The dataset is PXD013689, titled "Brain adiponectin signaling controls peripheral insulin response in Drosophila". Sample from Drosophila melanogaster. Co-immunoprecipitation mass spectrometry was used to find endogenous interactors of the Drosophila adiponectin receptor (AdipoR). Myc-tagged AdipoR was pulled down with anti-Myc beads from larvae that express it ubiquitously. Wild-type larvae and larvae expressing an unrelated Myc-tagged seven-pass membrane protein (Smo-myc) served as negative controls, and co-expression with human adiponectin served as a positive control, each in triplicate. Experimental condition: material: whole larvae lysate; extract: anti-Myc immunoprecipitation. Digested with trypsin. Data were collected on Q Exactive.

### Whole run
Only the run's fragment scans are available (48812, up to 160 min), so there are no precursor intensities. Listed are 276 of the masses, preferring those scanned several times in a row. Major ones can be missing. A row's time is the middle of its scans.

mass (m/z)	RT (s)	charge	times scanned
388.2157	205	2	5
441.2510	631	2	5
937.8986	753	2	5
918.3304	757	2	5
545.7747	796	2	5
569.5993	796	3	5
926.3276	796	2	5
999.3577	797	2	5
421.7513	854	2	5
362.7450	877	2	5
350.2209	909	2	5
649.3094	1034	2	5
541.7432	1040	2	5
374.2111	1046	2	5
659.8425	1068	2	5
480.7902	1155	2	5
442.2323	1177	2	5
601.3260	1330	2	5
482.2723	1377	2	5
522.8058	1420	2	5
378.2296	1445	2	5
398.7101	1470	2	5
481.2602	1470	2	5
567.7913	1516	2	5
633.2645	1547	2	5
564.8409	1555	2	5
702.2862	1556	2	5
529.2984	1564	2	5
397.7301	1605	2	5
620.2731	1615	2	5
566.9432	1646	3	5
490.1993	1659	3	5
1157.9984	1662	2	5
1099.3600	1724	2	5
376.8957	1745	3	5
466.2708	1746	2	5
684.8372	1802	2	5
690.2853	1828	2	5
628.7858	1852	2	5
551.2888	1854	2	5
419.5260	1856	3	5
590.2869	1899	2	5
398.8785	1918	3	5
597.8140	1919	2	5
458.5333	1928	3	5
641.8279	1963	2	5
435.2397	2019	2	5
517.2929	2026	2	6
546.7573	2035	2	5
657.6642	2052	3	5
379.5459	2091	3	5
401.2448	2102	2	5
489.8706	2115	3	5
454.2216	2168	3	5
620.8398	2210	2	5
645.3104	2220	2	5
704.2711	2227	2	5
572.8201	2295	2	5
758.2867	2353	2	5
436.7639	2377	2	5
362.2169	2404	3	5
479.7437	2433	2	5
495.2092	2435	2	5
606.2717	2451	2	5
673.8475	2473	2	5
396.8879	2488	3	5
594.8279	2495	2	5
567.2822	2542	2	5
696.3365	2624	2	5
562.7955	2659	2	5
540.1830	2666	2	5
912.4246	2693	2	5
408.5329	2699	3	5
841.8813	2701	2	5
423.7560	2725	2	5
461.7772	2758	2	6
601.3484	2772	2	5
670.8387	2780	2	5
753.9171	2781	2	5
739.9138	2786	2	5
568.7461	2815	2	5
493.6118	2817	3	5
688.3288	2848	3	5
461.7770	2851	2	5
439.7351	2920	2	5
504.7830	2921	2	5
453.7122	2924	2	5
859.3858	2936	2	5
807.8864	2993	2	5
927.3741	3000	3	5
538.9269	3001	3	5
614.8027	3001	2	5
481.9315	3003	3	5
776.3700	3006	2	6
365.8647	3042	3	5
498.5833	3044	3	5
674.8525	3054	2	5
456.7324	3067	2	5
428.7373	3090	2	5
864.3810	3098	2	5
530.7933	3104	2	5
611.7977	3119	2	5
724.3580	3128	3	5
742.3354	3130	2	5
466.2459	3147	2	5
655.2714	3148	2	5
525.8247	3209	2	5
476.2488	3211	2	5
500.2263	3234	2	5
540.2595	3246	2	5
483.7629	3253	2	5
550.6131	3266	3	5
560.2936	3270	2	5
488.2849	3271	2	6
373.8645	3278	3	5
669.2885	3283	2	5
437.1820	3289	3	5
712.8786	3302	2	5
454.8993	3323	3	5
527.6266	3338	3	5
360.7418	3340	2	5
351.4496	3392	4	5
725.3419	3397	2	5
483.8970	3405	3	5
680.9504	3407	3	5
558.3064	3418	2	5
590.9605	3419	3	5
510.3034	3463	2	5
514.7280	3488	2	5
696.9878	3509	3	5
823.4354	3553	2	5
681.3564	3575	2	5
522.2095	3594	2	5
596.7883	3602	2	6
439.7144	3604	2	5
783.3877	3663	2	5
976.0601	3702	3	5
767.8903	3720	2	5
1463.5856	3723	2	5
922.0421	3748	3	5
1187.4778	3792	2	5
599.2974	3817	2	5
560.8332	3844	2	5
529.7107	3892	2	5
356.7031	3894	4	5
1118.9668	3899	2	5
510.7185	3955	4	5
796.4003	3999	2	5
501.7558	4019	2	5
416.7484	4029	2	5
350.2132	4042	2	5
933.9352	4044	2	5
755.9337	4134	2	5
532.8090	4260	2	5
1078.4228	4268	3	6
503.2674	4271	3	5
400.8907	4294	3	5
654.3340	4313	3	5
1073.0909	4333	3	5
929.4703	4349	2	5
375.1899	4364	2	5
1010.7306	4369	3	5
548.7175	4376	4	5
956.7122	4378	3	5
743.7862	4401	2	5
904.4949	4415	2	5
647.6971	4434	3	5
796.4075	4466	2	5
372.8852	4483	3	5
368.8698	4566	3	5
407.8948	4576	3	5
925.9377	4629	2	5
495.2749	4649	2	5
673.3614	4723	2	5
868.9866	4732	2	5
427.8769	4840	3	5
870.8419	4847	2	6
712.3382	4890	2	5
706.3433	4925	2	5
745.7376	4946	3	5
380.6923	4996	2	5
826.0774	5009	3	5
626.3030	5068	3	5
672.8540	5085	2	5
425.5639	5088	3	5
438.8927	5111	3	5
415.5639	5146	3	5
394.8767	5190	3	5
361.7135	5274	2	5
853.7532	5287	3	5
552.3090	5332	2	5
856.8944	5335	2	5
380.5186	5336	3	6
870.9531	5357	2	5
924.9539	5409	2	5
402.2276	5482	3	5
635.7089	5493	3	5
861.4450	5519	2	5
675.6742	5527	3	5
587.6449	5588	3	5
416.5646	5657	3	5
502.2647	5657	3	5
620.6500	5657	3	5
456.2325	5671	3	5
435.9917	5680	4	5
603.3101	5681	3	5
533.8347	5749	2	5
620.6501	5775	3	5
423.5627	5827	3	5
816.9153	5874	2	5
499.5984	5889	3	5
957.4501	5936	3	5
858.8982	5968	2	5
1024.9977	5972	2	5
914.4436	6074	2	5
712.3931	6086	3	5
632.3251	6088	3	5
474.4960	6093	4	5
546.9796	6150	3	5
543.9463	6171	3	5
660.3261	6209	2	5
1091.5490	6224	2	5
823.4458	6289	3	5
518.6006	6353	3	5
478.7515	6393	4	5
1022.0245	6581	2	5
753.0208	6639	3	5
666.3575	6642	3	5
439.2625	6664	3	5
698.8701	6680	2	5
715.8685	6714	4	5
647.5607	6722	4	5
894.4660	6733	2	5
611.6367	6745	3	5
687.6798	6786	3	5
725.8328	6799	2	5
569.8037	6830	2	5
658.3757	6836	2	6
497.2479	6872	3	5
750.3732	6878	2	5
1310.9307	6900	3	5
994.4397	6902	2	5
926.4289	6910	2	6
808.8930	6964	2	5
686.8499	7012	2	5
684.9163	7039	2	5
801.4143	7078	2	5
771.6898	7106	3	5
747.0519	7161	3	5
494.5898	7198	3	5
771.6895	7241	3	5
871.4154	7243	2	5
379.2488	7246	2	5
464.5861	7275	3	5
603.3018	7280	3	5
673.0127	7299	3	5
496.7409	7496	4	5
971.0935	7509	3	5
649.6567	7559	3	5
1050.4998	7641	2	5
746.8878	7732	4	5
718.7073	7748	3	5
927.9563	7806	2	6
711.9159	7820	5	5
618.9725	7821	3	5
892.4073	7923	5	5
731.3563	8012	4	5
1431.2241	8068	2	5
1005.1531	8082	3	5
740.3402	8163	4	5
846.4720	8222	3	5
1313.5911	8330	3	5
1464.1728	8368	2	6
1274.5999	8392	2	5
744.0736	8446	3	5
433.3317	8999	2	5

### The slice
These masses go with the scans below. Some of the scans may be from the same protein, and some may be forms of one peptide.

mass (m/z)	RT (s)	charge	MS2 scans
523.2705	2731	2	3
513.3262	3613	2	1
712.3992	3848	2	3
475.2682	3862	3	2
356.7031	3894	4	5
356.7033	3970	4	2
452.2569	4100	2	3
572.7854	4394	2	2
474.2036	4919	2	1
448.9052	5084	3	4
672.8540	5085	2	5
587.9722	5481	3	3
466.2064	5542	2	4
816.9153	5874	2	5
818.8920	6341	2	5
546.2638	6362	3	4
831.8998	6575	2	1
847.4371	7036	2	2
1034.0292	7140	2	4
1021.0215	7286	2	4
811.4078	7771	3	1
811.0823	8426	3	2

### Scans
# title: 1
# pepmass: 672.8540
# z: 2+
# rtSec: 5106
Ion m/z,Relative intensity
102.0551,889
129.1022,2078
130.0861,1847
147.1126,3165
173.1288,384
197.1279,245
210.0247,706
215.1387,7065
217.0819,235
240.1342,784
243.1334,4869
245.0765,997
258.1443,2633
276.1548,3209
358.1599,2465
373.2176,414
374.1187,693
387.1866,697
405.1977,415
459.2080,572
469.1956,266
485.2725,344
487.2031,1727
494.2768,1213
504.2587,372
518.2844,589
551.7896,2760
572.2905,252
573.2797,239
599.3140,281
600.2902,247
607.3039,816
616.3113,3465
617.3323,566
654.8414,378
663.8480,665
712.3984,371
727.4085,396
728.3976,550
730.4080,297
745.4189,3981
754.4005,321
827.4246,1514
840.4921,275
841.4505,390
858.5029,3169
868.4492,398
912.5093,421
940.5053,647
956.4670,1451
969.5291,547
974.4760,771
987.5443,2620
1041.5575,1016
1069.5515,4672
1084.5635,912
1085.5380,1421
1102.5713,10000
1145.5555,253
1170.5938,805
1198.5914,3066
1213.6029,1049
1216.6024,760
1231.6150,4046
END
What each peak is:
102.0551  imm E
129.1022  y1-H2O
130.0861  y1-NH3
147.1126  y1
215.1387  a2
217.0819  int(ED-CO)
243.1334  b2
245.0765  int(ED)
258.1443  y2-H2O
276.1548  y2
358.1599  b3
373.2176  y6 2+
374.1187  int(EDE)
387.1866  y3-H2O
405.1977  y3
459.2080  a4
469.1956  b4-H2O
485.2725  y8-H2O 2+
487.2031  b4
494.2768  y8 2+
518.2844  y4
551.7896  y9 2+
572.2905  a5
600.2902  b5
607.3039  y10-H2O 2+
616.3113  y10 2+
663.8480  precursor-H2O 2+
727.4085  y6-H2O
728.3976  y6-NH3
745.4189  y6
827.4246  b7
840.4921  y7-H2O
858.5029  y7
912.5093  a8
940.5053  b8
969.5291  y8-H2O
987.5443  y8
1041.5575  a9
1069.5515  b9
1084.5635  y9-H2O
1085.5380  y9-NH3
1102.5713  y9
1170.5938  a10
1198.5914  b10
1213.6029  y10-H2O
1231.6150  y10
Peptide call: IEDEIARLEEK (confidence 0.99)
From: Myosin heavy chain, muscle (Mhc, P05661)
Probably mixed in: SLNYNHLMPTR/2 at m/z 673.33, with y4 504.2587, y6 754.4005, y7 868.4492, y9 1145.5555

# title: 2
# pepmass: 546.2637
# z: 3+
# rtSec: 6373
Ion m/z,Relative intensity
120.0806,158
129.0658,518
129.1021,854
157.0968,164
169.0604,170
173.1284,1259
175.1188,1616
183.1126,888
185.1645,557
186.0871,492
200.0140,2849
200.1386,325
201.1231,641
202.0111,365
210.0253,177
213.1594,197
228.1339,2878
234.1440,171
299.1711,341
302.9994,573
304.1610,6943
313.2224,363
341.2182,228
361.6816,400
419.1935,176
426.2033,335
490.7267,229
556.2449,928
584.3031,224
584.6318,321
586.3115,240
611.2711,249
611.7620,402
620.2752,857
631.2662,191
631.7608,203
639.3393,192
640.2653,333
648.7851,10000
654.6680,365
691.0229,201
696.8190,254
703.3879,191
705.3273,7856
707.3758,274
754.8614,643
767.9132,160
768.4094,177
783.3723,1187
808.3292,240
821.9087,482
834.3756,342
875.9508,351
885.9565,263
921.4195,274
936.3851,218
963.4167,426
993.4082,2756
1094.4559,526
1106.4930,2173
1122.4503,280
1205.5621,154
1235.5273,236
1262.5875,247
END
What each peak is:
120.0806  imm F
129.0658  b2
129.1021  int(GV-CO)
157.0968  int(GV)
175.1188  y1
185.1645  int(VL-CO)
186.0871  int(GQ)
200.1386  a3
213.1594  int(VL)
228.1339  b3
299.1711  int(LGQ)
304.1610  y2
313.2224  a4
341.2182  b4
361.6816  y5 2+
426.2033  y6 2+
490.7267  y7 2+
556.2449  y8 2+
611.2711  y9-H2O 2+
611.7620  y9-NH3 2+
620.2752  y9 2+
648.7851  y10 2+
696.8190  y11-NH3 2+
705.3273  y11 2+
754.8614  y12 2+
783.3723  y13 2+
834.3756  y6-NH3
963.4167  y7-NH3
1094.4559  y8-NH3
Peptide call: AGVLGQMEEFRDER (confidence 0.99)
From: Myosin heavy chain, muscle (Mhc, P05661)

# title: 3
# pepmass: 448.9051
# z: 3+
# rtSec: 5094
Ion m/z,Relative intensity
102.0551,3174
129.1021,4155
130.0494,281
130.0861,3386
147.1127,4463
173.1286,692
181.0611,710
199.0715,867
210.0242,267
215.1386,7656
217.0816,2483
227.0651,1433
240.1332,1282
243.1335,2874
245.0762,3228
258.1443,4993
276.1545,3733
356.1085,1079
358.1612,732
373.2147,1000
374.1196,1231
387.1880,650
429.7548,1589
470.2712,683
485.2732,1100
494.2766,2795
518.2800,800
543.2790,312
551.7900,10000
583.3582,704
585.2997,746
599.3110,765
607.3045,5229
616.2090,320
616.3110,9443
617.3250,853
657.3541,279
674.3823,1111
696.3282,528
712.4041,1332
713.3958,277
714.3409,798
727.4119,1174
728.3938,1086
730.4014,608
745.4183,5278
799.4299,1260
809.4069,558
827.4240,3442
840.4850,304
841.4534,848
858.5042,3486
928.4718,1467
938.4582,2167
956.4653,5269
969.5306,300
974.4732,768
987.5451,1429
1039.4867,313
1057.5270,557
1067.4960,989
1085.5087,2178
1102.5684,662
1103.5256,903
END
Same neutral mass as scan 1, at another charge and at about the same time. Shared peaks include that scan's y6, y6 2+, y7, y8, y8 2+, y9, y9 2+ and y10 2+.
What each peak is:
102.0551  imm E
129.1021  y1-H2O
130.0861  y1-NH3
147.1127  y1
215.1386  a2
217.0816  int(ED-CO)
227.0651  int(ED-H2O)
243.1335  b2
245.0762  int(ED)
258.1443  y2-H2O
276.1545  y2
356.1085  int(EDE-H2O)
358.1612  b3
373.2147  y6 2+
374.1196  int(EDE)
387.1880  y3-H2O
429.7548  y7 2+
470.2712  int(EIAR)
485.2732  y8-H2O 2+
494.2766  y8 2+
518.2800  y4
543.2790  y9-NH3 2+
551.7900  y9 2+
607.3045  y10-H2O 2+
616.3110  y10 2+
657.3541  y5-NH3
674.3823  y5
727.4119  y6-H2O
728.3938  y6-NH3
745.4183  y6
799.4299  a7
809.4069  b7-H2O
827.4240  b7
840.4850  y7-H2O
858.5042  y7
969.5306  y8-H2O
987.5451  y8
1102.5684  y9
Peptide call: IEDEIARLEEK (confidence 0.99)
From: Myosin heavy chain, muscle (Mhc, P05661)

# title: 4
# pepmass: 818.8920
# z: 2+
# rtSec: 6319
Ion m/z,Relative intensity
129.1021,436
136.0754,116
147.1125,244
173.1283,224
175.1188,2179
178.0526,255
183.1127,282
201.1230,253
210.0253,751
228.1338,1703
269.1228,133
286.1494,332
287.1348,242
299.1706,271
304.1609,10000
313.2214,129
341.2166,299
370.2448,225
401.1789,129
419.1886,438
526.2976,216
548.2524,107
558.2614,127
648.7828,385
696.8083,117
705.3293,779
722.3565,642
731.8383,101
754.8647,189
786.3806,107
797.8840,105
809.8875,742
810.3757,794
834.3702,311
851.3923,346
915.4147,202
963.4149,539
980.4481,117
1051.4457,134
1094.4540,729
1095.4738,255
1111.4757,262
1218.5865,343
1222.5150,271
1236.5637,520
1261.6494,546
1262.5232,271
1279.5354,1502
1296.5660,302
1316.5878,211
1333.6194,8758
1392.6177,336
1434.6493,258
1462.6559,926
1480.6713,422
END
Same neutral mass as scan 2, in a different charge state. Recurring here: that scan's b3, b4, y1, y2, y10 2+, y11 2+ and y12 2+.
What each peak is:
175.1188  y1
228.1338  b3
286.1494  y2-H2O
287.1348  y2-NH3
299.1706  int(LGQ)
304.1609  y2
313.2214  a4
341.2166  b4
401.1789  y3-H2O
419.1886  y3
526.2976  b6
558.2614  y4-NH3
648.7828  y10 2+
696.8083  y11-NH3 2+
705.3293  y11 2+
722.3565  y5
731.8383  b13 2+
754.8647  y12 2+
786.3806  b8
809.8875  precursor-H2O 2+
810.3757  precursor-NH3 2+
834.3702  y6-NH3
851.3923  y6
915.4147  b9
963.4149  y7-NH3
980.4481  y7
1094.4540  y8-NH3
1111.4757  y8
1218.5865  b11
1222.5150  y9-NH3
1279.5354  y10-NH3
1296.5660  y10
1316.5878  b12-NH3
1333.6194  b12
1392.6177  y11-NH3
1462.6559  b13
Peptide call: AGVLGQMEEFRDER (confidence 0.99)
From: Myosin heavy chain, muscle (Mhc, P05661)

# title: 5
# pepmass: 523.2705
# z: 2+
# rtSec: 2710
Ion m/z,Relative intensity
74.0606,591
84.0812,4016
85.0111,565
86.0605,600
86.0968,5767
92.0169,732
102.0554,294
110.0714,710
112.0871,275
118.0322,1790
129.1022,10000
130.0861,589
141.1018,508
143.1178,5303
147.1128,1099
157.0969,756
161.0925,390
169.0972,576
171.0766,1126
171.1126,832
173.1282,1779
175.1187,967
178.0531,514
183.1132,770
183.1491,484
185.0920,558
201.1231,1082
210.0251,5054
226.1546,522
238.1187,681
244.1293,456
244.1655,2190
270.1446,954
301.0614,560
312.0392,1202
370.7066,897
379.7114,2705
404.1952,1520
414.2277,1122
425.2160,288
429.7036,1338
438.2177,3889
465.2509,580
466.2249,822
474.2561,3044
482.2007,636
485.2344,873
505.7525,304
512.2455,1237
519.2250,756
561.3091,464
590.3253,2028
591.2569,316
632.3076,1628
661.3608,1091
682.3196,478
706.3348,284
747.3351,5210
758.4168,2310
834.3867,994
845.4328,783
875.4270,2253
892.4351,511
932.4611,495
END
What each peak is:
84.0812  imm K-NH3
86.0968  imm L/I
129.1022  y1-H2O
130.0861  y1-NH3
143.1178  a2
147.1128  y1
171.1126  b2
226.1546  y2-H2O
244.1655  y2
404.1952  y3
429.7036  y7-NH3 2+
438.2177  y7 2+
519.2250  y4
632.3076  y5
747.3351  y6
875.4270  y7
Peptide call: GIKDLDC[+57.0215]PK (confidence 0.99)
From: Myosin heavy chain, muscle (Mhc, P05661)

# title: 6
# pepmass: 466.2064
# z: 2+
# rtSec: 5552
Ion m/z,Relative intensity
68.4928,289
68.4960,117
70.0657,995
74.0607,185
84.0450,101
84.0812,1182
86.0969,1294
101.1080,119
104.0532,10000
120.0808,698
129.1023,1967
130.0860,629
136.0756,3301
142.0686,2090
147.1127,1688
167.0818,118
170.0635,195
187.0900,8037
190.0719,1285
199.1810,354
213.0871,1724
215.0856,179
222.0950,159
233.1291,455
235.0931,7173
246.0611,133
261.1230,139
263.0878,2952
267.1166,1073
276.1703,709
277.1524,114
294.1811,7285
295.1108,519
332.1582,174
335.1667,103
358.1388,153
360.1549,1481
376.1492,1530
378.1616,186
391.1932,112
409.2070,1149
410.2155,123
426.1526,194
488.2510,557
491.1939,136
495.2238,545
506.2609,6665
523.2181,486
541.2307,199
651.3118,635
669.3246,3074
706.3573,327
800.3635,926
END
What each peak is:
70.0657  imm P
84.0812  imm K-NH3
101.1080  imm K
104.0532  imm M
120.0808  imm F
129.1023  y1-H2O
130.0860  y1-NH3
136.0756  imm Y
147.1127  y1
213.0871  int(PD)
233.1291  int(YP-CO)
235.0931  a2
261.1230  int(YP)
263.0878  b2
267.1166  int(MY-CO)
276.1703  y2-H2O
277.1524  y2-NH3
294.1811  y2
295.1108  int(MY)
335.1667  y5 2+
360.1549  int(PDF)
376.1492  int(YPD)
391.1932  y3-H2O
409.2070  y3
426.1526  b3
488.2510  y4-H2O
506.2609  y4
523.2181  int(YPDF)
651.3118  y5-H2O
669.3246  y5
800.3635  y6
Peptide call: MMYPDFK (confidence 0.99)
From: Myosin heavy chain, muscle (Mhc, P05661)

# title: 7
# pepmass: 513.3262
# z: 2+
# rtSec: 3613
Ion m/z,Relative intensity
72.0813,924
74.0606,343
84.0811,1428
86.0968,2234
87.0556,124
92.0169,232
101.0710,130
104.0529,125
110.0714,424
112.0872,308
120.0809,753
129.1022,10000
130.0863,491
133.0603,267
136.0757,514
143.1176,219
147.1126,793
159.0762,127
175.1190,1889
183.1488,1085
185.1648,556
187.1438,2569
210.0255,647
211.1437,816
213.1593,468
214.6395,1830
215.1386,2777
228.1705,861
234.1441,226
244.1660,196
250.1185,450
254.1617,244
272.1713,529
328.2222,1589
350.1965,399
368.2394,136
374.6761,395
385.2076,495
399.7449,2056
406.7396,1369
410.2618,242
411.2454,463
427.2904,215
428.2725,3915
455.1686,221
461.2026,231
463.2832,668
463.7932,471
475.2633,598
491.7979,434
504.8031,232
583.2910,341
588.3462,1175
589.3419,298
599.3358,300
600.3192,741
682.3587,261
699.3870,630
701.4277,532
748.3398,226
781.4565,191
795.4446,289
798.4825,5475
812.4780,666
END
What each peak is:
72.0813  imm V
84.0811  imm K-NH3
86.0968  imm L/I
87.0556  imm N
112.0872  imm R-NH3
175.1190  y1
211.1437  b2-NH3
228.1705  b2
399.7449  y7 2+
463.7932  y8 2+
475.2633  y4
588.3462  y5
701.4277  y6
781.4565  y7-NH3
798.4825  y7
Peptide call: VKPLLNVSR (confidence 0.99)
From: Myosin heavy chain, muscle (Mhc, P05661)
Probably mixed in: TLLVGDPRR/2 at m/z 513.81, with b2 215.1386, b3 328.2222, b4 427.2904, y3 428.2725, b6 599.3358, y5 600.3192, y6 699.3870, y7 812.4780

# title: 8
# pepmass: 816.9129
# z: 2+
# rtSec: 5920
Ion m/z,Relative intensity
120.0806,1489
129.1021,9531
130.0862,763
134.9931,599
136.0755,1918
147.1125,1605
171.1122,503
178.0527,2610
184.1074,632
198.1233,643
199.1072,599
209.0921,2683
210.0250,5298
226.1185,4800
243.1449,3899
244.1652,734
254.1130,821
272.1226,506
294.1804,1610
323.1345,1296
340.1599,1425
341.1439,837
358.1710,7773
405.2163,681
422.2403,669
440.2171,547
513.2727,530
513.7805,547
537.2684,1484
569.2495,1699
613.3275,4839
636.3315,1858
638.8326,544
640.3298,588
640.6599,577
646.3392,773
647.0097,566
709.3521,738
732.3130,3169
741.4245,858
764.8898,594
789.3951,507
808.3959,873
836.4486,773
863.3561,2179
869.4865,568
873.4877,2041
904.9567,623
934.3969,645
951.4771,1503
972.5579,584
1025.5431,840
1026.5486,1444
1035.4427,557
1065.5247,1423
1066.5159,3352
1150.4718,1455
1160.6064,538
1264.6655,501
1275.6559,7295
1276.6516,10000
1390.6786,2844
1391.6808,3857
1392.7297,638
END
What each peak is:
120.0806  imm F
129.1021  y1-H2O
130.0862  y1-NH3
147.1125  y1
226.1185  b2-NH3
243.1449  b2
294.1804  y2
340.1599  b3-H2O
341.1439  b3-NH3
358.1710  b3
405.2163  y3-NH3
422.2403  y3
537.2684  y4
636.3315  y5
640.3298  int(PLNDTV)
808.3959  precursor-NH3 2+
836.4486  y7
951.4771  y8
1065.5247  y9
1275.6559  y11
1276.6516  y11 isotope
1390.6786  y12
1391.6808  y12 isotope
Peptide call: NKDPLNDTVVDQFK (confidence 0.99)
From: Myosin heavy chain, muscle (Mhc, P05661)

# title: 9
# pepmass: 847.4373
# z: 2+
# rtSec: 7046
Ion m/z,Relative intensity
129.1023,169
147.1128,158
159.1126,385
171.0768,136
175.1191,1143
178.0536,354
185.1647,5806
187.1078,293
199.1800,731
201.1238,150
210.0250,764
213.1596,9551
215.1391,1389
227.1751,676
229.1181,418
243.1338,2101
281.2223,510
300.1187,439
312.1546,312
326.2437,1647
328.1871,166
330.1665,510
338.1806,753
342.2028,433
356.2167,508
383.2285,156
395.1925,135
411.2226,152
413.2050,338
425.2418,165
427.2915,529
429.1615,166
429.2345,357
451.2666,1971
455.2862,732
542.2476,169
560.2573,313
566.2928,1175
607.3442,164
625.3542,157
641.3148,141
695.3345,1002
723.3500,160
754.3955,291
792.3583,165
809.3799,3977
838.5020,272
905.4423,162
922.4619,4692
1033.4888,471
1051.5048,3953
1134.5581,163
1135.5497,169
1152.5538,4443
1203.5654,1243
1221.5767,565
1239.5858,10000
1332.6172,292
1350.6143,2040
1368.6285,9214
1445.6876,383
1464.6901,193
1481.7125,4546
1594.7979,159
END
What each peak is:
175.1191  y1
185.1647  a2
199.1800  int(LI-CO)
201.1238  int(DL-CO)
213.1596  b2
215.1391  int(IE-CO)
227.1751  int(LI)
229.1181  int(DL)
243.1338  int(IE)
312.1546  int(IES-H2O)
326.2437  b3
330.1665  int(IES)
338.1806  y2
356.2167  int(LIE)
427.2915  a4
451.2666  y3
455.2862  b4
566.2928  y4
625.3542  b6-H2O
695.3345  y5
754.3955  b7-H2O
792.3583  y6-NH3
809.3799  y6
905.4423  y7-NH3
922.4619  y7
1033.4888  y8-H2O
1051.5048  y8
1152.5538  y9
1221.5767  y10-H2O
1239.5858  y10
1350.6143  y11-H2O
1368.6285  y11
1464.6901  y12-NH3
1481.7125  y12
1594.7979  y13
Peptide call: VLIESTELNEDLYR (confidence 0.99)
From: Myosin heavy chain, muscle (Mhc, P05661)

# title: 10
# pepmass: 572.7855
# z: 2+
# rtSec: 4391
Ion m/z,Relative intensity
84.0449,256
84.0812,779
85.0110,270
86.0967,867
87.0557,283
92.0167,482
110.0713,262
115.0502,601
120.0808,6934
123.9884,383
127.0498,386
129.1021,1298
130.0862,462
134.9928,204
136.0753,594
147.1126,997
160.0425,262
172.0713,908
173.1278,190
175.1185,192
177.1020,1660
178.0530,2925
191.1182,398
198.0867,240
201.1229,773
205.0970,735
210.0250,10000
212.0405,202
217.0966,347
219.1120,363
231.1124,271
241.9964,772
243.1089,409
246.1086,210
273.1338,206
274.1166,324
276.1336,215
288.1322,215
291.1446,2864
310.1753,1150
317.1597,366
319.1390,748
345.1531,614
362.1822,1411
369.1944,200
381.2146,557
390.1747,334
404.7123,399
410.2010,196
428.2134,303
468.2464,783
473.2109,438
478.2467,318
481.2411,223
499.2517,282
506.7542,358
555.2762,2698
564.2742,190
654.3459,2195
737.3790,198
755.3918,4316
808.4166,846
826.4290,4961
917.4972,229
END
What each peak is:
84.0812  imm K-NH3
87.0557  a2
115.0502  b2
120.0808  imm F
129.1021  y1-H2O
130.0862  y1-NH3
136.0753  imm Y
147.1126  y1
172.0713  b3
173.1278  int(TV-CO)
177.1020  int(GF-CO)
191.1182  int(FA-CO)
201.1229  int(TV)
205.0970  int(GF)
219.1120  int(FA)
246.1086  int(SSA)
276.1336  int(GFA)
291.1446  a4
310.1753  y2
319.1390  b4
362.1822  a5
369.1944  y7-H2O 2+
381.2146  y3
390.1747  b5
404.7123  y8-H2O 2+
468.2464  y4
473.2109  b6-H2O
478.2467  y9-H2O 2+
506.7542  y10-H2O 2+
555.2762  y5
564.2742  precursor-NH3 2+
654.3459  y6
737.3790  y7-H2O
755.3918  y7
808.4166  y8-H2O
826.4290  y8
Peptide call: GGGFATVSSAYK (confidence 0.99)
From: Myosin heavy chain, muscle (Mhc, P05661)

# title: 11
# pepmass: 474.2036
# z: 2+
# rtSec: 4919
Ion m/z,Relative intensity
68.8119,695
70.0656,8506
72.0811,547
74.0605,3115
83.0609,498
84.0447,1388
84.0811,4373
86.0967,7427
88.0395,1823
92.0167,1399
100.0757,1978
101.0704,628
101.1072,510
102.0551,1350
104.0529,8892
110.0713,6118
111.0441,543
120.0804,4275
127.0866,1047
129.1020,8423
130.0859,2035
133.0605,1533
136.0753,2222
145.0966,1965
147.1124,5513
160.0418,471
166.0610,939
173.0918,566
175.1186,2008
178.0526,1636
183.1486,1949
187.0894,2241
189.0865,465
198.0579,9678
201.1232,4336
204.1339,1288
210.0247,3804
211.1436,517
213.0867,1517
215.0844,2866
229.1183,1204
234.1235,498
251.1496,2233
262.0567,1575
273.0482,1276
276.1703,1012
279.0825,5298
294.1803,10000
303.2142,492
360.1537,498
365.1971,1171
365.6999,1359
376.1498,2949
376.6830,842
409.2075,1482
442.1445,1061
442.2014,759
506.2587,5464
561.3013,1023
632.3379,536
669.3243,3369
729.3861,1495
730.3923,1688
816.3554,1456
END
Compared with scan 6, the neutral mass is about 15.99 Da heavier. Recurring here: that scan's y1, y2, y3, y4 and y5. Shifted by that mass: that scan's b2 to 279.0825, b3 to 442.1445, y6 to 816.3554.
What each peak is:
70.0656  imm P
84.0811  imm K-NH3
88.0395  imm D
101.1072  imm K
104.0529  imm M
120.0804  imm F
129.1020  y1-H2O
130.0859  y1-NH3
136.0753  imm Y
147.1124  y1
215.0844  b2-CH4SO
276.1703  y2-H2O
279.0825  b2
294.1803  y2
360.1537  int(PDF)
376.1498  int(YPD)
409.2075  y3
442.1445  b3
442.2014  precursor-CH4SO 2+
506.2587  y4
669.3243  y5
816.3554  y6
Peptide call: MM[+15.9949]YPDFK (confidence 0.95)
From: Myosin heavy chain, muscle (Mhc, P05661)

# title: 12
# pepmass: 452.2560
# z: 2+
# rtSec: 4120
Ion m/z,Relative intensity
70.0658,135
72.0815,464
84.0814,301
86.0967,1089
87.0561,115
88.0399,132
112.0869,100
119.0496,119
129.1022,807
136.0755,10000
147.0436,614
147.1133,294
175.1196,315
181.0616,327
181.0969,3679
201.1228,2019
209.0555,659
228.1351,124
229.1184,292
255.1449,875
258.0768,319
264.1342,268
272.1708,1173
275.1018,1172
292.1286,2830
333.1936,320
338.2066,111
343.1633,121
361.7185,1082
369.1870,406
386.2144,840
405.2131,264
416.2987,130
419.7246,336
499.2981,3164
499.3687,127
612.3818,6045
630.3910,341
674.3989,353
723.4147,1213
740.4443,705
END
What each peak is:
70.0658  imm P
86.0967  imm L/I
87.0561  imm N
112.0869  imm R-NH3
136.0755  imm Y
175.1196  y1
228.1351  int(LN)
255.1449  y2-NH3
264.1342  a2
272.1708  y2
275.1018  b2-NH3
292.1286  b2
369.1870  y3-NH3
386.2144  y3
405.2131  b3
499.2981  y4
612.3818  y5
723.4147  y6-NH3
740.4443  y6
Peptide call: YQILNPR (confidence 0.99)
From: Myosin heavy chain, muscle (Mhc, P05661)

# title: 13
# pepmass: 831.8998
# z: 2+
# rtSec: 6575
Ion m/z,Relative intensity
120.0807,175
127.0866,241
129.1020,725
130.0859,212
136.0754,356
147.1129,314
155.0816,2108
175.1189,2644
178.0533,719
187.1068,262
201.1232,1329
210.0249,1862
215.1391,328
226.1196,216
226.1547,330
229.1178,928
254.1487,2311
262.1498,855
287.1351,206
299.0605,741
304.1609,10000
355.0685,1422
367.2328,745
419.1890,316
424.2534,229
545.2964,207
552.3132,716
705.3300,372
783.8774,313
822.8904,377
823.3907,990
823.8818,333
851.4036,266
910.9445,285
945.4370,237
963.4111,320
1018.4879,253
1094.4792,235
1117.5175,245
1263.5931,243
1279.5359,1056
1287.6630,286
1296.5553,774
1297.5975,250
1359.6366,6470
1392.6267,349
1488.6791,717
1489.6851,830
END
Compared with scan 4, this peptide measures about 26.02 Da heavier. Shared peaks include that scan's y1, y2, y3, y6, y10 and y11 2+. Shifted by that mass: that scan's b3 to 254.1487, b4 to 367.2328, b6 to 552.3132, b12 to 1359.6366, b13 to 1488.6791.
What each peak is:
120.0807  imm F
127.0866  a2
155.0816  b2
175.1189  y1
226.1547  a3
254.1487  b3
287.1351  y2-NH3
304.1609  y2
367.2328  b4
419.1890  y3
424.2534  b5
552.3132  b6
705.3300  y11 2+
822.8904  precursor-H2O 2+
823.3907  precursor-NH3 2+
851.4036  y6
963.4111  y7-NH3
1279.5359  y10-NH3
1296.5553  y10
1359.6366  b12
1392.6267  y11-NH3
1488.6791  b13
1489.6851  b13 isotope
Peptide call: [+26.0157]-AGVLGQMEEFRDER (confidence 0.85)
From: Myosin heavy chain, muscle (Mhc, P05661)

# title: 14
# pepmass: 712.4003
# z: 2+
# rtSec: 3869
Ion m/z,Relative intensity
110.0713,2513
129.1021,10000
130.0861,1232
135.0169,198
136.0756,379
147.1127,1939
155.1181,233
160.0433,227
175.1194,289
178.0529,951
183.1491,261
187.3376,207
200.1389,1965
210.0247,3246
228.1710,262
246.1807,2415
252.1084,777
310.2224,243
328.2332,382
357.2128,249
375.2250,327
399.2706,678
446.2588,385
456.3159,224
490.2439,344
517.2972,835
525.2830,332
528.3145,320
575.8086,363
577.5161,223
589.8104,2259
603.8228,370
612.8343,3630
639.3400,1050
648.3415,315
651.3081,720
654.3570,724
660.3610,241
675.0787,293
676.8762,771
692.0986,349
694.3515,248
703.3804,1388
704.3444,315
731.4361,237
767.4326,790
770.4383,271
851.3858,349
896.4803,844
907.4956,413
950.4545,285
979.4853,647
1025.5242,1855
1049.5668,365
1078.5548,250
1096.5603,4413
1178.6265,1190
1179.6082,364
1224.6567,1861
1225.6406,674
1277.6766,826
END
What each peak is:
110.0713  imm H
129.1021  y1-H2O
130.0861  y1-NH3
147.1127  y1
200.1389  b2
228.1710  y2-H2O
246.1807  y2
310.2224  b3-H2O
328.2332  b3
357.2128  y3-H2O
375.2250  y3
399.2706  b4
446.2588  y4
517.2972  y5
525.2830  b10 2+
528.3145  b5
589.8104  b11 2+
603.8228  y11-H2O 2+
612.8343  y11 2+
639.3400  b12 2+
654.3570  y6
676.8762  y12 2+
767.4326  y7
770.4383  b7
896.4803  y8
907.4956  b8
1025.5242  y9
1049.5668  b10
1078.5548  y10-H2O
1096.5603  y10
1178.6265  b11
1224.6567  y11
1277.6766  b12
Peptide call: AKKAEELHAAEVK (confidence 0.99)
From: Myosin heavy chain, muscle (Mhc, P05661)

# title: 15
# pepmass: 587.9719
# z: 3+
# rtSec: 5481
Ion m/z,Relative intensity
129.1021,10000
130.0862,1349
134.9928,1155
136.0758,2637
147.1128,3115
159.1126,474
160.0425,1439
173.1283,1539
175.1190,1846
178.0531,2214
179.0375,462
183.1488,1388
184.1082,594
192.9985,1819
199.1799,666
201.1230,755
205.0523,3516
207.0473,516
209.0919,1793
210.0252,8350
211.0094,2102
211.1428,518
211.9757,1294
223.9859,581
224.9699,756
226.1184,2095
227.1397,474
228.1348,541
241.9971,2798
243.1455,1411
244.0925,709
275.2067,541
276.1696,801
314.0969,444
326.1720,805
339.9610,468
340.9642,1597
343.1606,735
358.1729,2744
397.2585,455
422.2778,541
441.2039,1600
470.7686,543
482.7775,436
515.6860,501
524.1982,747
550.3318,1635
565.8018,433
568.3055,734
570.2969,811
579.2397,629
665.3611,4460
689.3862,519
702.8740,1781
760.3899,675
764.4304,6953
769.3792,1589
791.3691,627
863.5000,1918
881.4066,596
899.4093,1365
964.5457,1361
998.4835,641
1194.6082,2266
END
Against scan 8, this peptide measures about 129.08 Da heavier. The peaks in common include scan 8's b2, b3 and y1. Shifted by that mass: scan 8's y9 to 1194.6082 (y10 here).
What each peak is:
129.1021  y1-H2O
130.0862  y1-NH3
147.1128  y1
226.1184  b2-NH3
243.1455  b2
275.2067  y2
326.1720  int(DPL)
343.1606  int(VDQ)
358.1729  b3
422.2778  y3
441.2039  b8-H2O 2+
482.7775  y8 2+
550.3318  y4
568.3055  b5
665.3611  y5
702.8740  y12 2+
760.3899  y13 2+
764.4304  y6
863.5000  y7
881.4066  b8-H2O
899.4093  b8
964.5457  y8
998.4835  b9
1194.6082  y10
Peptide call: NKDPLN[+0.9840]DTVVDQFKK (confidence 0.95)
From: Myosin heavy chain, muscle (Mhc, P05661)

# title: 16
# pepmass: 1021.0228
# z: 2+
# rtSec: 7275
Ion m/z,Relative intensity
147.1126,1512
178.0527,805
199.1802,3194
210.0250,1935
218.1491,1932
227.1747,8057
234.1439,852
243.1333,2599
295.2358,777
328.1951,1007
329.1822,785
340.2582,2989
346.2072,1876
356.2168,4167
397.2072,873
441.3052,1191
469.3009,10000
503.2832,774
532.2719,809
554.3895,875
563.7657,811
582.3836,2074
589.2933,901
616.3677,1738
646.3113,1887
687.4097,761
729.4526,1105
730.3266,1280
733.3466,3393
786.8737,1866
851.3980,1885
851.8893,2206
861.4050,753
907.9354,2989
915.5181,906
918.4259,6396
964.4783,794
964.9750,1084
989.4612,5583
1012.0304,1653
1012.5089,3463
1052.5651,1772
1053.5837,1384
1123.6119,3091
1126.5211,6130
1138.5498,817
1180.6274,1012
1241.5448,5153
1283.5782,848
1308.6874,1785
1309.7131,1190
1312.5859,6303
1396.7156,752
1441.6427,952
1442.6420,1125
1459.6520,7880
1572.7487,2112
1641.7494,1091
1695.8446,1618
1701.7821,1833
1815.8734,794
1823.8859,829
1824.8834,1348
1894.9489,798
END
What each peak is:
147.1126  y1
199.1802  a2
218.1491  y2
227.1747  b2
243.1333  int(IE)
328.1951  y3-H2O
329.1822  y3-NH3
340.2582  b3
346.2072  y3
356.2168  int(LIE)
441.3052  a4
469.3009  b4
503.2832  int(IEIF)
532.2719  y5
554.3895  a5
563.7657  y12 2+
582.3836  b5
589.2933  y6
646.3113  y7
729.4526  b6
730.3266  y15 2+
733.3466  y8
786.8737  y16 2+
851.3980  y17 2+
861.4050  y9
907.9354  y18 2+
915.5181  b8
918.4259  y10
964.4783  y19 2+
964.9750  y19 2+ isotope
989.4612  y11
1012.5089  precursor-NH3 2+
1052.5651  b9
1123.6119  b10
1126.5211  y12
1180.6274  b11
1241.5448  y13
1308.6874  b12
1312.5859  y14
1441.6427  y15-H2O
1442.6420  y15-H2O isotope
1459.6520  y15
1572.7487  y16
1695.8446  b17
1701.7821  y17
1823.8859  b18
1824.8834  b18 isotope
Peptide call: LLIEIFADHAGQSGGGEQAK (confidence 0.99)
From: Myosin heavy chain, muscle (Mhc, P05661)

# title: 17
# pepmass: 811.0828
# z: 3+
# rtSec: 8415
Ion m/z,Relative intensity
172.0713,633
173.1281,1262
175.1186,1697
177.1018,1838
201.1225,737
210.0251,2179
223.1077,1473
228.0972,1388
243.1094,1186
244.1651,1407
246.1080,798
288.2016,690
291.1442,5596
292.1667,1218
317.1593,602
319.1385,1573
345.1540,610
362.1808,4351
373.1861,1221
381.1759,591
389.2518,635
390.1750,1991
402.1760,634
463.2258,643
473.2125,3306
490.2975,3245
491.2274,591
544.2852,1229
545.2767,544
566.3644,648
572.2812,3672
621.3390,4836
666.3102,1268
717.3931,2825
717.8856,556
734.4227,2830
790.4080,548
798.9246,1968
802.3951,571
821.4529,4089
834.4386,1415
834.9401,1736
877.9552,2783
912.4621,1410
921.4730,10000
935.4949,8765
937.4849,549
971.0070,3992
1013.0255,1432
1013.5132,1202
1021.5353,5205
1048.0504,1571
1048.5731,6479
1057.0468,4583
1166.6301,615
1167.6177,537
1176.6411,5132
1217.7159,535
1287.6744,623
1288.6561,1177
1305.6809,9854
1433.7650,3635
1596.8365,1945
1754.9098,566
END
Relative to scan 10, this peptide measures about 1286.67 Da heavier. The peaks in common include scan 10's b3, b4 and b5. Shifted by that mass: scan 10's y1 to 1433.7650 (y12 here), y2 to 1596.8365 (y13 here), y4 to 1754.9098 (y15 here).
What each peak is:
172.0713  b3
173.1281  int(TV-CO)
175.1186  y1
201.1225  int(TV)
228.0972  int(SSA-H2O)
246.1080  int(SSA)
288.2016  y2
291.1442  a4
292.1667  int(YK)
319.1385  b4
362.1808  a5
389.2518  y3
390.1750  b5
463.2258  a6
473.2125  b6-H2O
490.2975  y4
491.2274  b6
572.2812  b7-H2O
621.3390  y5
717.3931  y12 2+
734.4227  y6
790.4080  y13-NH3 2+
798.9246  y13 2+
821.4529  y7
834.4386  y14 2+
834.9401  y14 2+ isotope
877.9552  y15 2+
912.4621  y16-H2O 2+
921.4730  y16 2+
935.4949  y8
971.0070  y17 2+
1013.0255  y18-NH3 2+
1021.5353  y18 2+
1048.0504  y19-H2O 2+
1048.5731  y9
1057.0468  y19 2+
1176.6411  y10
1287.6744  y11-H2O
1288.6561  y11-NH3
1305.6809  y11
1433.7650  y12
1596.8365  y13
1754.9098  y15
Peptide call: GGGFATVSSAYKEQLNSLMTTLR (confidence 0.99)
From: Myosin heavy chain, muscle (Mhc, P05661)

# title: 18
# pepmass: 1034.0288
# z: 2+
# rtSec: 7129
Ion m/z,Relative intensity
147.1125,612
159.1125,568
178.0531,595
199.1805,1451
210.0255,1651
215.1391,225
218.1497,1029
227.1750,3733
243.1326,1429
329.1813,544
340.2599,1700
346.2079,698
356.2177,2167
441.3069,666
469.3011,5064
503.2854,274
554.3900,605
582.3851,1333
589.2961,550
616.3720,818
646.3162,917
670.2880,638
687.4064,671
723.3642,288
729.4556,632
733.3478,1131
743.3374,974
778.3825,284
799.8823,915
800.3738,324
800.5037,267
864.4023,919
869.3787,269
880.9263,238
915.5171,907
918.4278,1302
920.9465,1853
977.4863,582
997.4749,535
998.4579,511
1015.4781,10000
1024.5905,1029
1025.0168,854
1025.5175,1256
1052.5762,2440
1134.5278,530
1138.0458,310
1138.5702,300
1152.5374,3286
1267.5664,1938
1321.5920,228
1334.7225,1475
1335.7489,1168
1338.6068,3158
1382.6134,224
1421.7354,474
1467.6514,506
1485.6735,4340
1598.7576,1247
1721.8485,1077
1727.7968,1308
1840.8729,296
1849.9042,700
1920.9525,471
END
What each peak is: none
Peptide call: no confident match

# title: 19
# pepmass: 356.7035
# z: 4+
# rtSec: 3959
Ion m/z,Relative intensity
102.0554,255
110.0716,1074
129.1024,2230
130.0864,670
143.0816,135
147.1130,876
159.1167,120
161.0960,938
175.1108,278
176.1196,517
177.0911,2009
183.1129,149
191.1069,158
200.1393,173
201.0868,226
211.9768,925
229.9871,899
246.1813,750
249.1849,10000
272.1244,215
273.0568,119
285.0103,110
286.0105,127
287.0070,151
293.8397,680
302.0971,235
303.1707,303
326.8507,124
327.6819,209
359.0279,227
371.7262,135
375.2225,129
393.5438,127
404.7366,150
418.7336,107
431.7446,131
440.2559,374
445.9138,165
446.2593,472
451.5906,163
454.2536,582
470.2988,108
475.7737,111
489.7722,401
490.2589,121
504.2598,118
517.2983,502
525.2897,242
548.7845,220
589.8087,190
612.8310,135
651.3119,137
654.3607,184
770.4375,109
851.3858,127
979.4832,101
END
The same neutral mass as scan 14, at another charge. Recurring here: scan 14's b11 2+, y1, y2, y3, y4, y5, y6 and y11 2+.
What each peak is:
102.0554  imm E
110.0716  imm H
129.1024  y1-H2O
130.0864  y1-NH3
147.1130  y1
183.1129  b2-NH3
200.1393  b2
246.1813  y2
272.1244  int(AAE)
303.1707  b8 3+
326.8507  b9 3+
327.6819  y6 2+
375.2225  y3
393.5438  b11 3+
446.2593  y4
451.5906  y12 3+
454.2536  b8 2+
489.7722  b9 2+
504.2598  y9-H2O 2+
517.2983  y5
525.2897  b10 2+
548.7845  y10 2+
589.8087  b11 2+
612.8310  y11 2+
654.3607  y6
770.4375  b7
Peptide call: AKKAEELHAAEVK (confidence 0.99)
From: Myosin heavy chain, muscle (Mhc, P05661)

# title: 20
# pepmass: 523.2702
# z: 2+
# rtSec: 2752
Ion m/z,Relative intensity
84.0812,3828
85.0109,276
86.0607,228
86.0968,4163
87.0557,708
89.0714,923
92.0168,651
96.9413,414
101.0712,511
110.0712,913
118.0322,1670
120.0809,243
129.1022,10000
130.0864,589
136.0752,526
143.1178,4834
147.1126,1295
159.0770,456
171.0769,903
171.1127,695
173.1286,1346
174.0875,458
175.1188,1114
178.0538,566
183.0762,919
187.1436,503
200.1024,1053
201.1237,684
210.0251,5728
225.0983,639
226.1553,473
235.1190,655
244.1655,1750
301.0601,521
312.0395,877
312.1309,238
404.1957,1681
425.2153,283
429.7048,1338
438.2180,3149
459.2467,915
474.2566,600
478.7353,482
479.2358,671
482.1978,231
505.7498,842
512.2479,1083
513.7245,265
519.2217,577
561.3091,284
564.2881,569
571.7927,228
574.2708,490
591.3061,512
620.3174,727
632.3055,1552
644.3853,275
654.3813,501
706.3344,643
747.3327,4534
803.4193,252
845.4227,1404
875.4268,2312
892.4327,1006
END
The same precursor as scan 5. Shared peaks include that scan's y1, y2, y3, y4, y5, y6, y7 and y7 2+.
What each peak is:
84.0812  imm K-NH3
86.0968  imm L/I
129.1022  y1-H2O
130.0864  y1-NH3
143.1178  a2
147.1126  y1
171.1127  b2
226.1553  y2-H2O
244.1655  y2
404.1957  y3
429.7048  y7-NH3 2+
438.2180  y7 2+
519.2217  y4
632.3055  y5
747.3327  y6
875.4268  y7
Peptide call: GIKDLDC[+57.0215]PK (confidence 0.99)
From: Myosin heavy chain, muscle (Mhc, P05661)
Probably mixed in: NSKPHISVDTSQGAK/3 at m/z 523.61, with b5 564.2881, y6 591.3061, y7 706.3344, y9 892.4327

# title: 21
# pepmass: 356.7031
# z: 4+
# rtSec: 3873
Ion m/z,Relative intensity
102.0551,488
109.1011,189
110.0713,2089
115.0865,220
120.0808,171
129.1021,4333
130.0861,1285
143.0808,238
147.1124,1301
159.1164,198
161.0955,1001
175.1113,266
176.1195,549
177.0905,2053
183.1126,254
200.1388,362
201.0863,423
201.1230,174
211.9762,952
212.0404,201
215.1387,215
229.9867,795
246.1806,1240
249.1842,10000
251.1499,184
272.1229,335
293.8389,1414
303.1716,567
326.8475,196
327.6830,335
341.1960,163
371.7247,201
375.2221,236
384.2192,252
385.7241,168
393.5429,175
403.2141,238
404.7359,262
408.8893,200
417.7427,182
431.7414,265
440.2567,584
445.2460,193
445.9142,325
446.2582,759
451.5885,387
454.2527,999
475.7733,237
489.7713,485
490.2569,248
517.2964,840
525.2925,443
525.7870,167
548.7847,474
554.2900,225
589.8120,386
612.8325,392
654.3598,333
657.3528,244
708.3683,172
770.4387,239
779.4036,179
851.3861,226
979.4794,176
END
The same precursor as scan 19. Shared peaks include scan 19's y3, y4, y5, y6, y6 2+, y10 2+, y11 2+ and y12 3+.
What each peak is:
102.0551  imm E
110.0713  imm H
129.1021  y1-H2O
130.0861  y1-NH3
147.1124  y1
183.1126  b2-NH3
200.1388  b2
246.1806  y2
272.1229  int(AAE)
303.1716  b8 3+
326.8475  b9 3+
327.6830  y6 2+
375.2221  y3
384.2192  y7 2+
385.7241  b7 2+
393.5429  b11 3+
408.8893  y11 3+
445.2460  b8-H2O 2+
446.2582  y4
451.5885  y12 3+
454.2527  b8 2+
489.7713  b9 2+
517.2964  y5
525.2925  b10 2+
548.7847  y10 2+
589.8120  b11 2+
612.8325  y11 2+
654.3598  y6
657.3528  b6
770.4387  b7
Peptide call: AKKAEELHAAEVK (confidence 0.99)
From: Myosin heavy chain, muscle (Mhc, P05661)

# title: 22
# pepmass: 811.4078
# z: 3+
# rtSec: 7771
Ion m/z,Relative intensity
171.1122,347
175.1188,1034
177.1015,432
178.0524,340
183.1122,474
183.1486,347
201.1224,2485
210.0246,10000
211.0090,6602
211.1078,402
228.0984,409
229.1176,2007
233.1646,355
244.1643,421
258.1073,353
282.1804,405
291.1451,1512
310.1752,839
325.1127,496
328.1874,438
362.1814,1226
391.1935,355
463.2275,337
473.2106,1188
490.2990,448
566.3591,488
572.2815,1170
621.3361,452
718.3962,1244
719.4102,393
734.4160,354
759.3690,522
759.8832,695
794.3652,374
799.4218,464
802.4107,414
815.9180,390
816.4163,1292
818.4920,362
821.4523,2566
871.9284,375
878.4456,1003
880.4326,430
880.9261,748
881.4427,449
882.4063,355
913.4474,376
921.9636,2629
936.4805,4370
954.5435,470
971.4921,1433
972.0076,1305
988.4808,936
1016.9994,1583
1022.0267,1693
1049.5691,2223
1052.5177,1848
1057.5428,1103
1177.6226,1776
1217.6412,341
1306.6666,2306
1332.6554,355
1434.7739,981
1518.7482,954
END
Relative to scan 17, the neutral mass is about 0.97 Da heavier. Recurring here: that scan's y1, y4, y5, y6 and y7. Shifted by that mass, divided by the ion's charge: scan 17's y8 to 936.4805, y9 to 1049.5691, y10 to 1177.6226, y11 to 1306.6666, y13 2+ to 799.4218.
What each peak is:
175.1188  y1
473.2106  b6-H2O
490.2990  y4
572.2815  b7-H2O
621.3361  y5
734.4160  y6
799.4218  y13 2+
821.4523  y7
878.4456  y15 2+
913.4474  y16-NH3 2+
921.9636  y16 2+
936.4805  y8
971.4921  y17 2+
1022.0267  y18 2+
1049.5691  y9
1057.5428  y19 2+
1177.6226  y10
1306.6666  y11
1434.7739  y12
Peptide call: GGGFATVSSAYKEQLN[+0.9840]SLMTTLR (confidence 0.99)
From: Myosin heavy chain, muscle (Mhc, P05661)

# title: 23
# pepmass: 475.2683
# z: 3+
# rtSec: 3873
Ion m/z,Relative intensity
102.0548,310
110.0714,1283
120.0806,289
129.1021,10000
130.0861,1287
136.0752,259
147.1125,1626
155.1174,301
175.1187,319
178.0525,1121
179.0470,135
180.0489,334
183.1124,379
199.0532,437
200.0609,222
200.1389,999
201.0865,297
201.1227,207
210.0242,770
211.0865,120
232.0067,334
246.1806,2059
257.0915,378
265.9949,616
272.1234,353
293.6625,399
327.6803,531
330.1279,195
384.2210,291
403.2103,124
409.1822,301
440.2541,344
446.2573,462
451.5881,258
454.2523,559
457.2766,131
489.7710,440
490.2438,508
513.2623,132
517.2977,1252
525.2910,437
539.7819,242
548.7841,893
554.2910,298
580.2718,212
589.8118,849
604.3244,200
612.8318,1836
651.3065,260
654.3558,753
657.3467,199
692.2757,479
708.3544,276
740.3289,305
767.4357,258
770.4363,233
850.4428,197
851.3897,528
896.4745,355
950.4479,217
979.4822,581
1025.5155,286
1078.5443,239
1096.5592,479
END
Same neutral mass as scan 21, at another charge and at about the same time. Recurring here: scan 21's y4, y5, y6, y6 2+, y7 2+, y10 2+, y11 2+ and y12 3+.
What each peak is:
102.0548  imm E
110.0714  imm H
129.1021  y1-H2O
130.0861  y1-NH3
147.1125  y1
183.1124  b2-NH3
200.1389  b2
201.0865  int(AE)
246.1806  y2
272.1234  int(AAE)
327.6803  y6 2+
330.1279  int(AEE)
384.2210  y7 2+
409.1822  int(HAAE)
446.2573  y4
451.5881  y12 3+
454.2523  b8 2+
457.2766  int(KKAE)
489.7710  b9 2+
513.2623  y9 2+
517.2977  y5
525.2910  b10 2+
539.7819  y10-H2O 2+
548.7841  y10 2+
589.8118  b11 2+
604.3244  y11-NH3 2+
612.8318  y11 2+
654.3558  y6
657.3467  b6
767.4357  y7
770.4363  b7
896.4745  y8
1025.5155  y9
1078.5443  y10-H2O
1096.5592  y10
Peptide call: AKKAEELHAAEVK (confidence 0.99)
From: Myosin heavy chain, muscle (Mhc, P05661)

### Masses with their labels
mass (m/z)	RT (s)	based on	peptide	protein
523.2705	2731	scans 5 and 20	GIKDLDC[+57.0215]PK	Mhc
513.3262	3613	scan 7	VKPLLNVSR	Mhc
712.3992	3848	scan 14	AKKAEELHAAEVK	Mhc
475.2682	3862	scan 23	AKKAEELHAAEVK	Mhc
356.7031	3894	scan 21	AKKAEELHAAEVK	Mhc
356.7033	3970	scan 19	AKKAEELHAAEVK	Mhc
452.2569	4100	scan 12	YQILNPR	Mhc
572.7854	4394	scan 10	GGGFATVSSAYK	Mhc
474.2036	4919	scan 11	MM[+15.9949]YPDFK	Mhc
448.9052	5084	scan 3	IEDEIARLEEK	Mhc
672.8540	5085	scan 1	IEDEIARLEEK	Mhc
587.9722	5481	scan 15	NKDPLN[+0.9840]DTVVDQFKK	Mhc
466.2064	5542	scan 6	MMYPDFK	Mhc
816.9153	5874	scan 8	NKDPLNDTVVDQFK	Mhc
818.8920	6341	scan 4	AGVLGQMEEFRDER	Mhc
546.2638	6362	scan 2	AGVLGQMEEFRDER	Mhc
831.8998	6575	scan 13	[+26.0157]-AGVLGQMEEFRDER	Mhc
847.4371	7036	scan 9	VLIESTELNEDLYR	Mhc
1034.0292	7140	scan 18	unassigned	-
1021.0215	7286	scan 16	LLIEIFADHAGQSGGGEQAK	Mhc
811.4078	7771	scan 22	GGGFATVSSAYKEQLN[+0.9840]SLMTTLR	Mhc
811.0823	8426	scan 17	GGGFATVSSAYKEQLNSLMTTLR	Mhc

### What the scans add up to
- Scans 1, 2, 3, 4, 5, 6, 7, 8, 9, 10, 11, 12, 13, 14, 15, 16, 17, 19, 20, 21, 22 and 23: 13 peptides of Myosin heavy chain, muscle (Mhc, P05661). These scans cover residues 597-611, 616-635, 642-664, 714-720, 723-738, 743-756, 766-779 and 835-867 of its 1962 residues.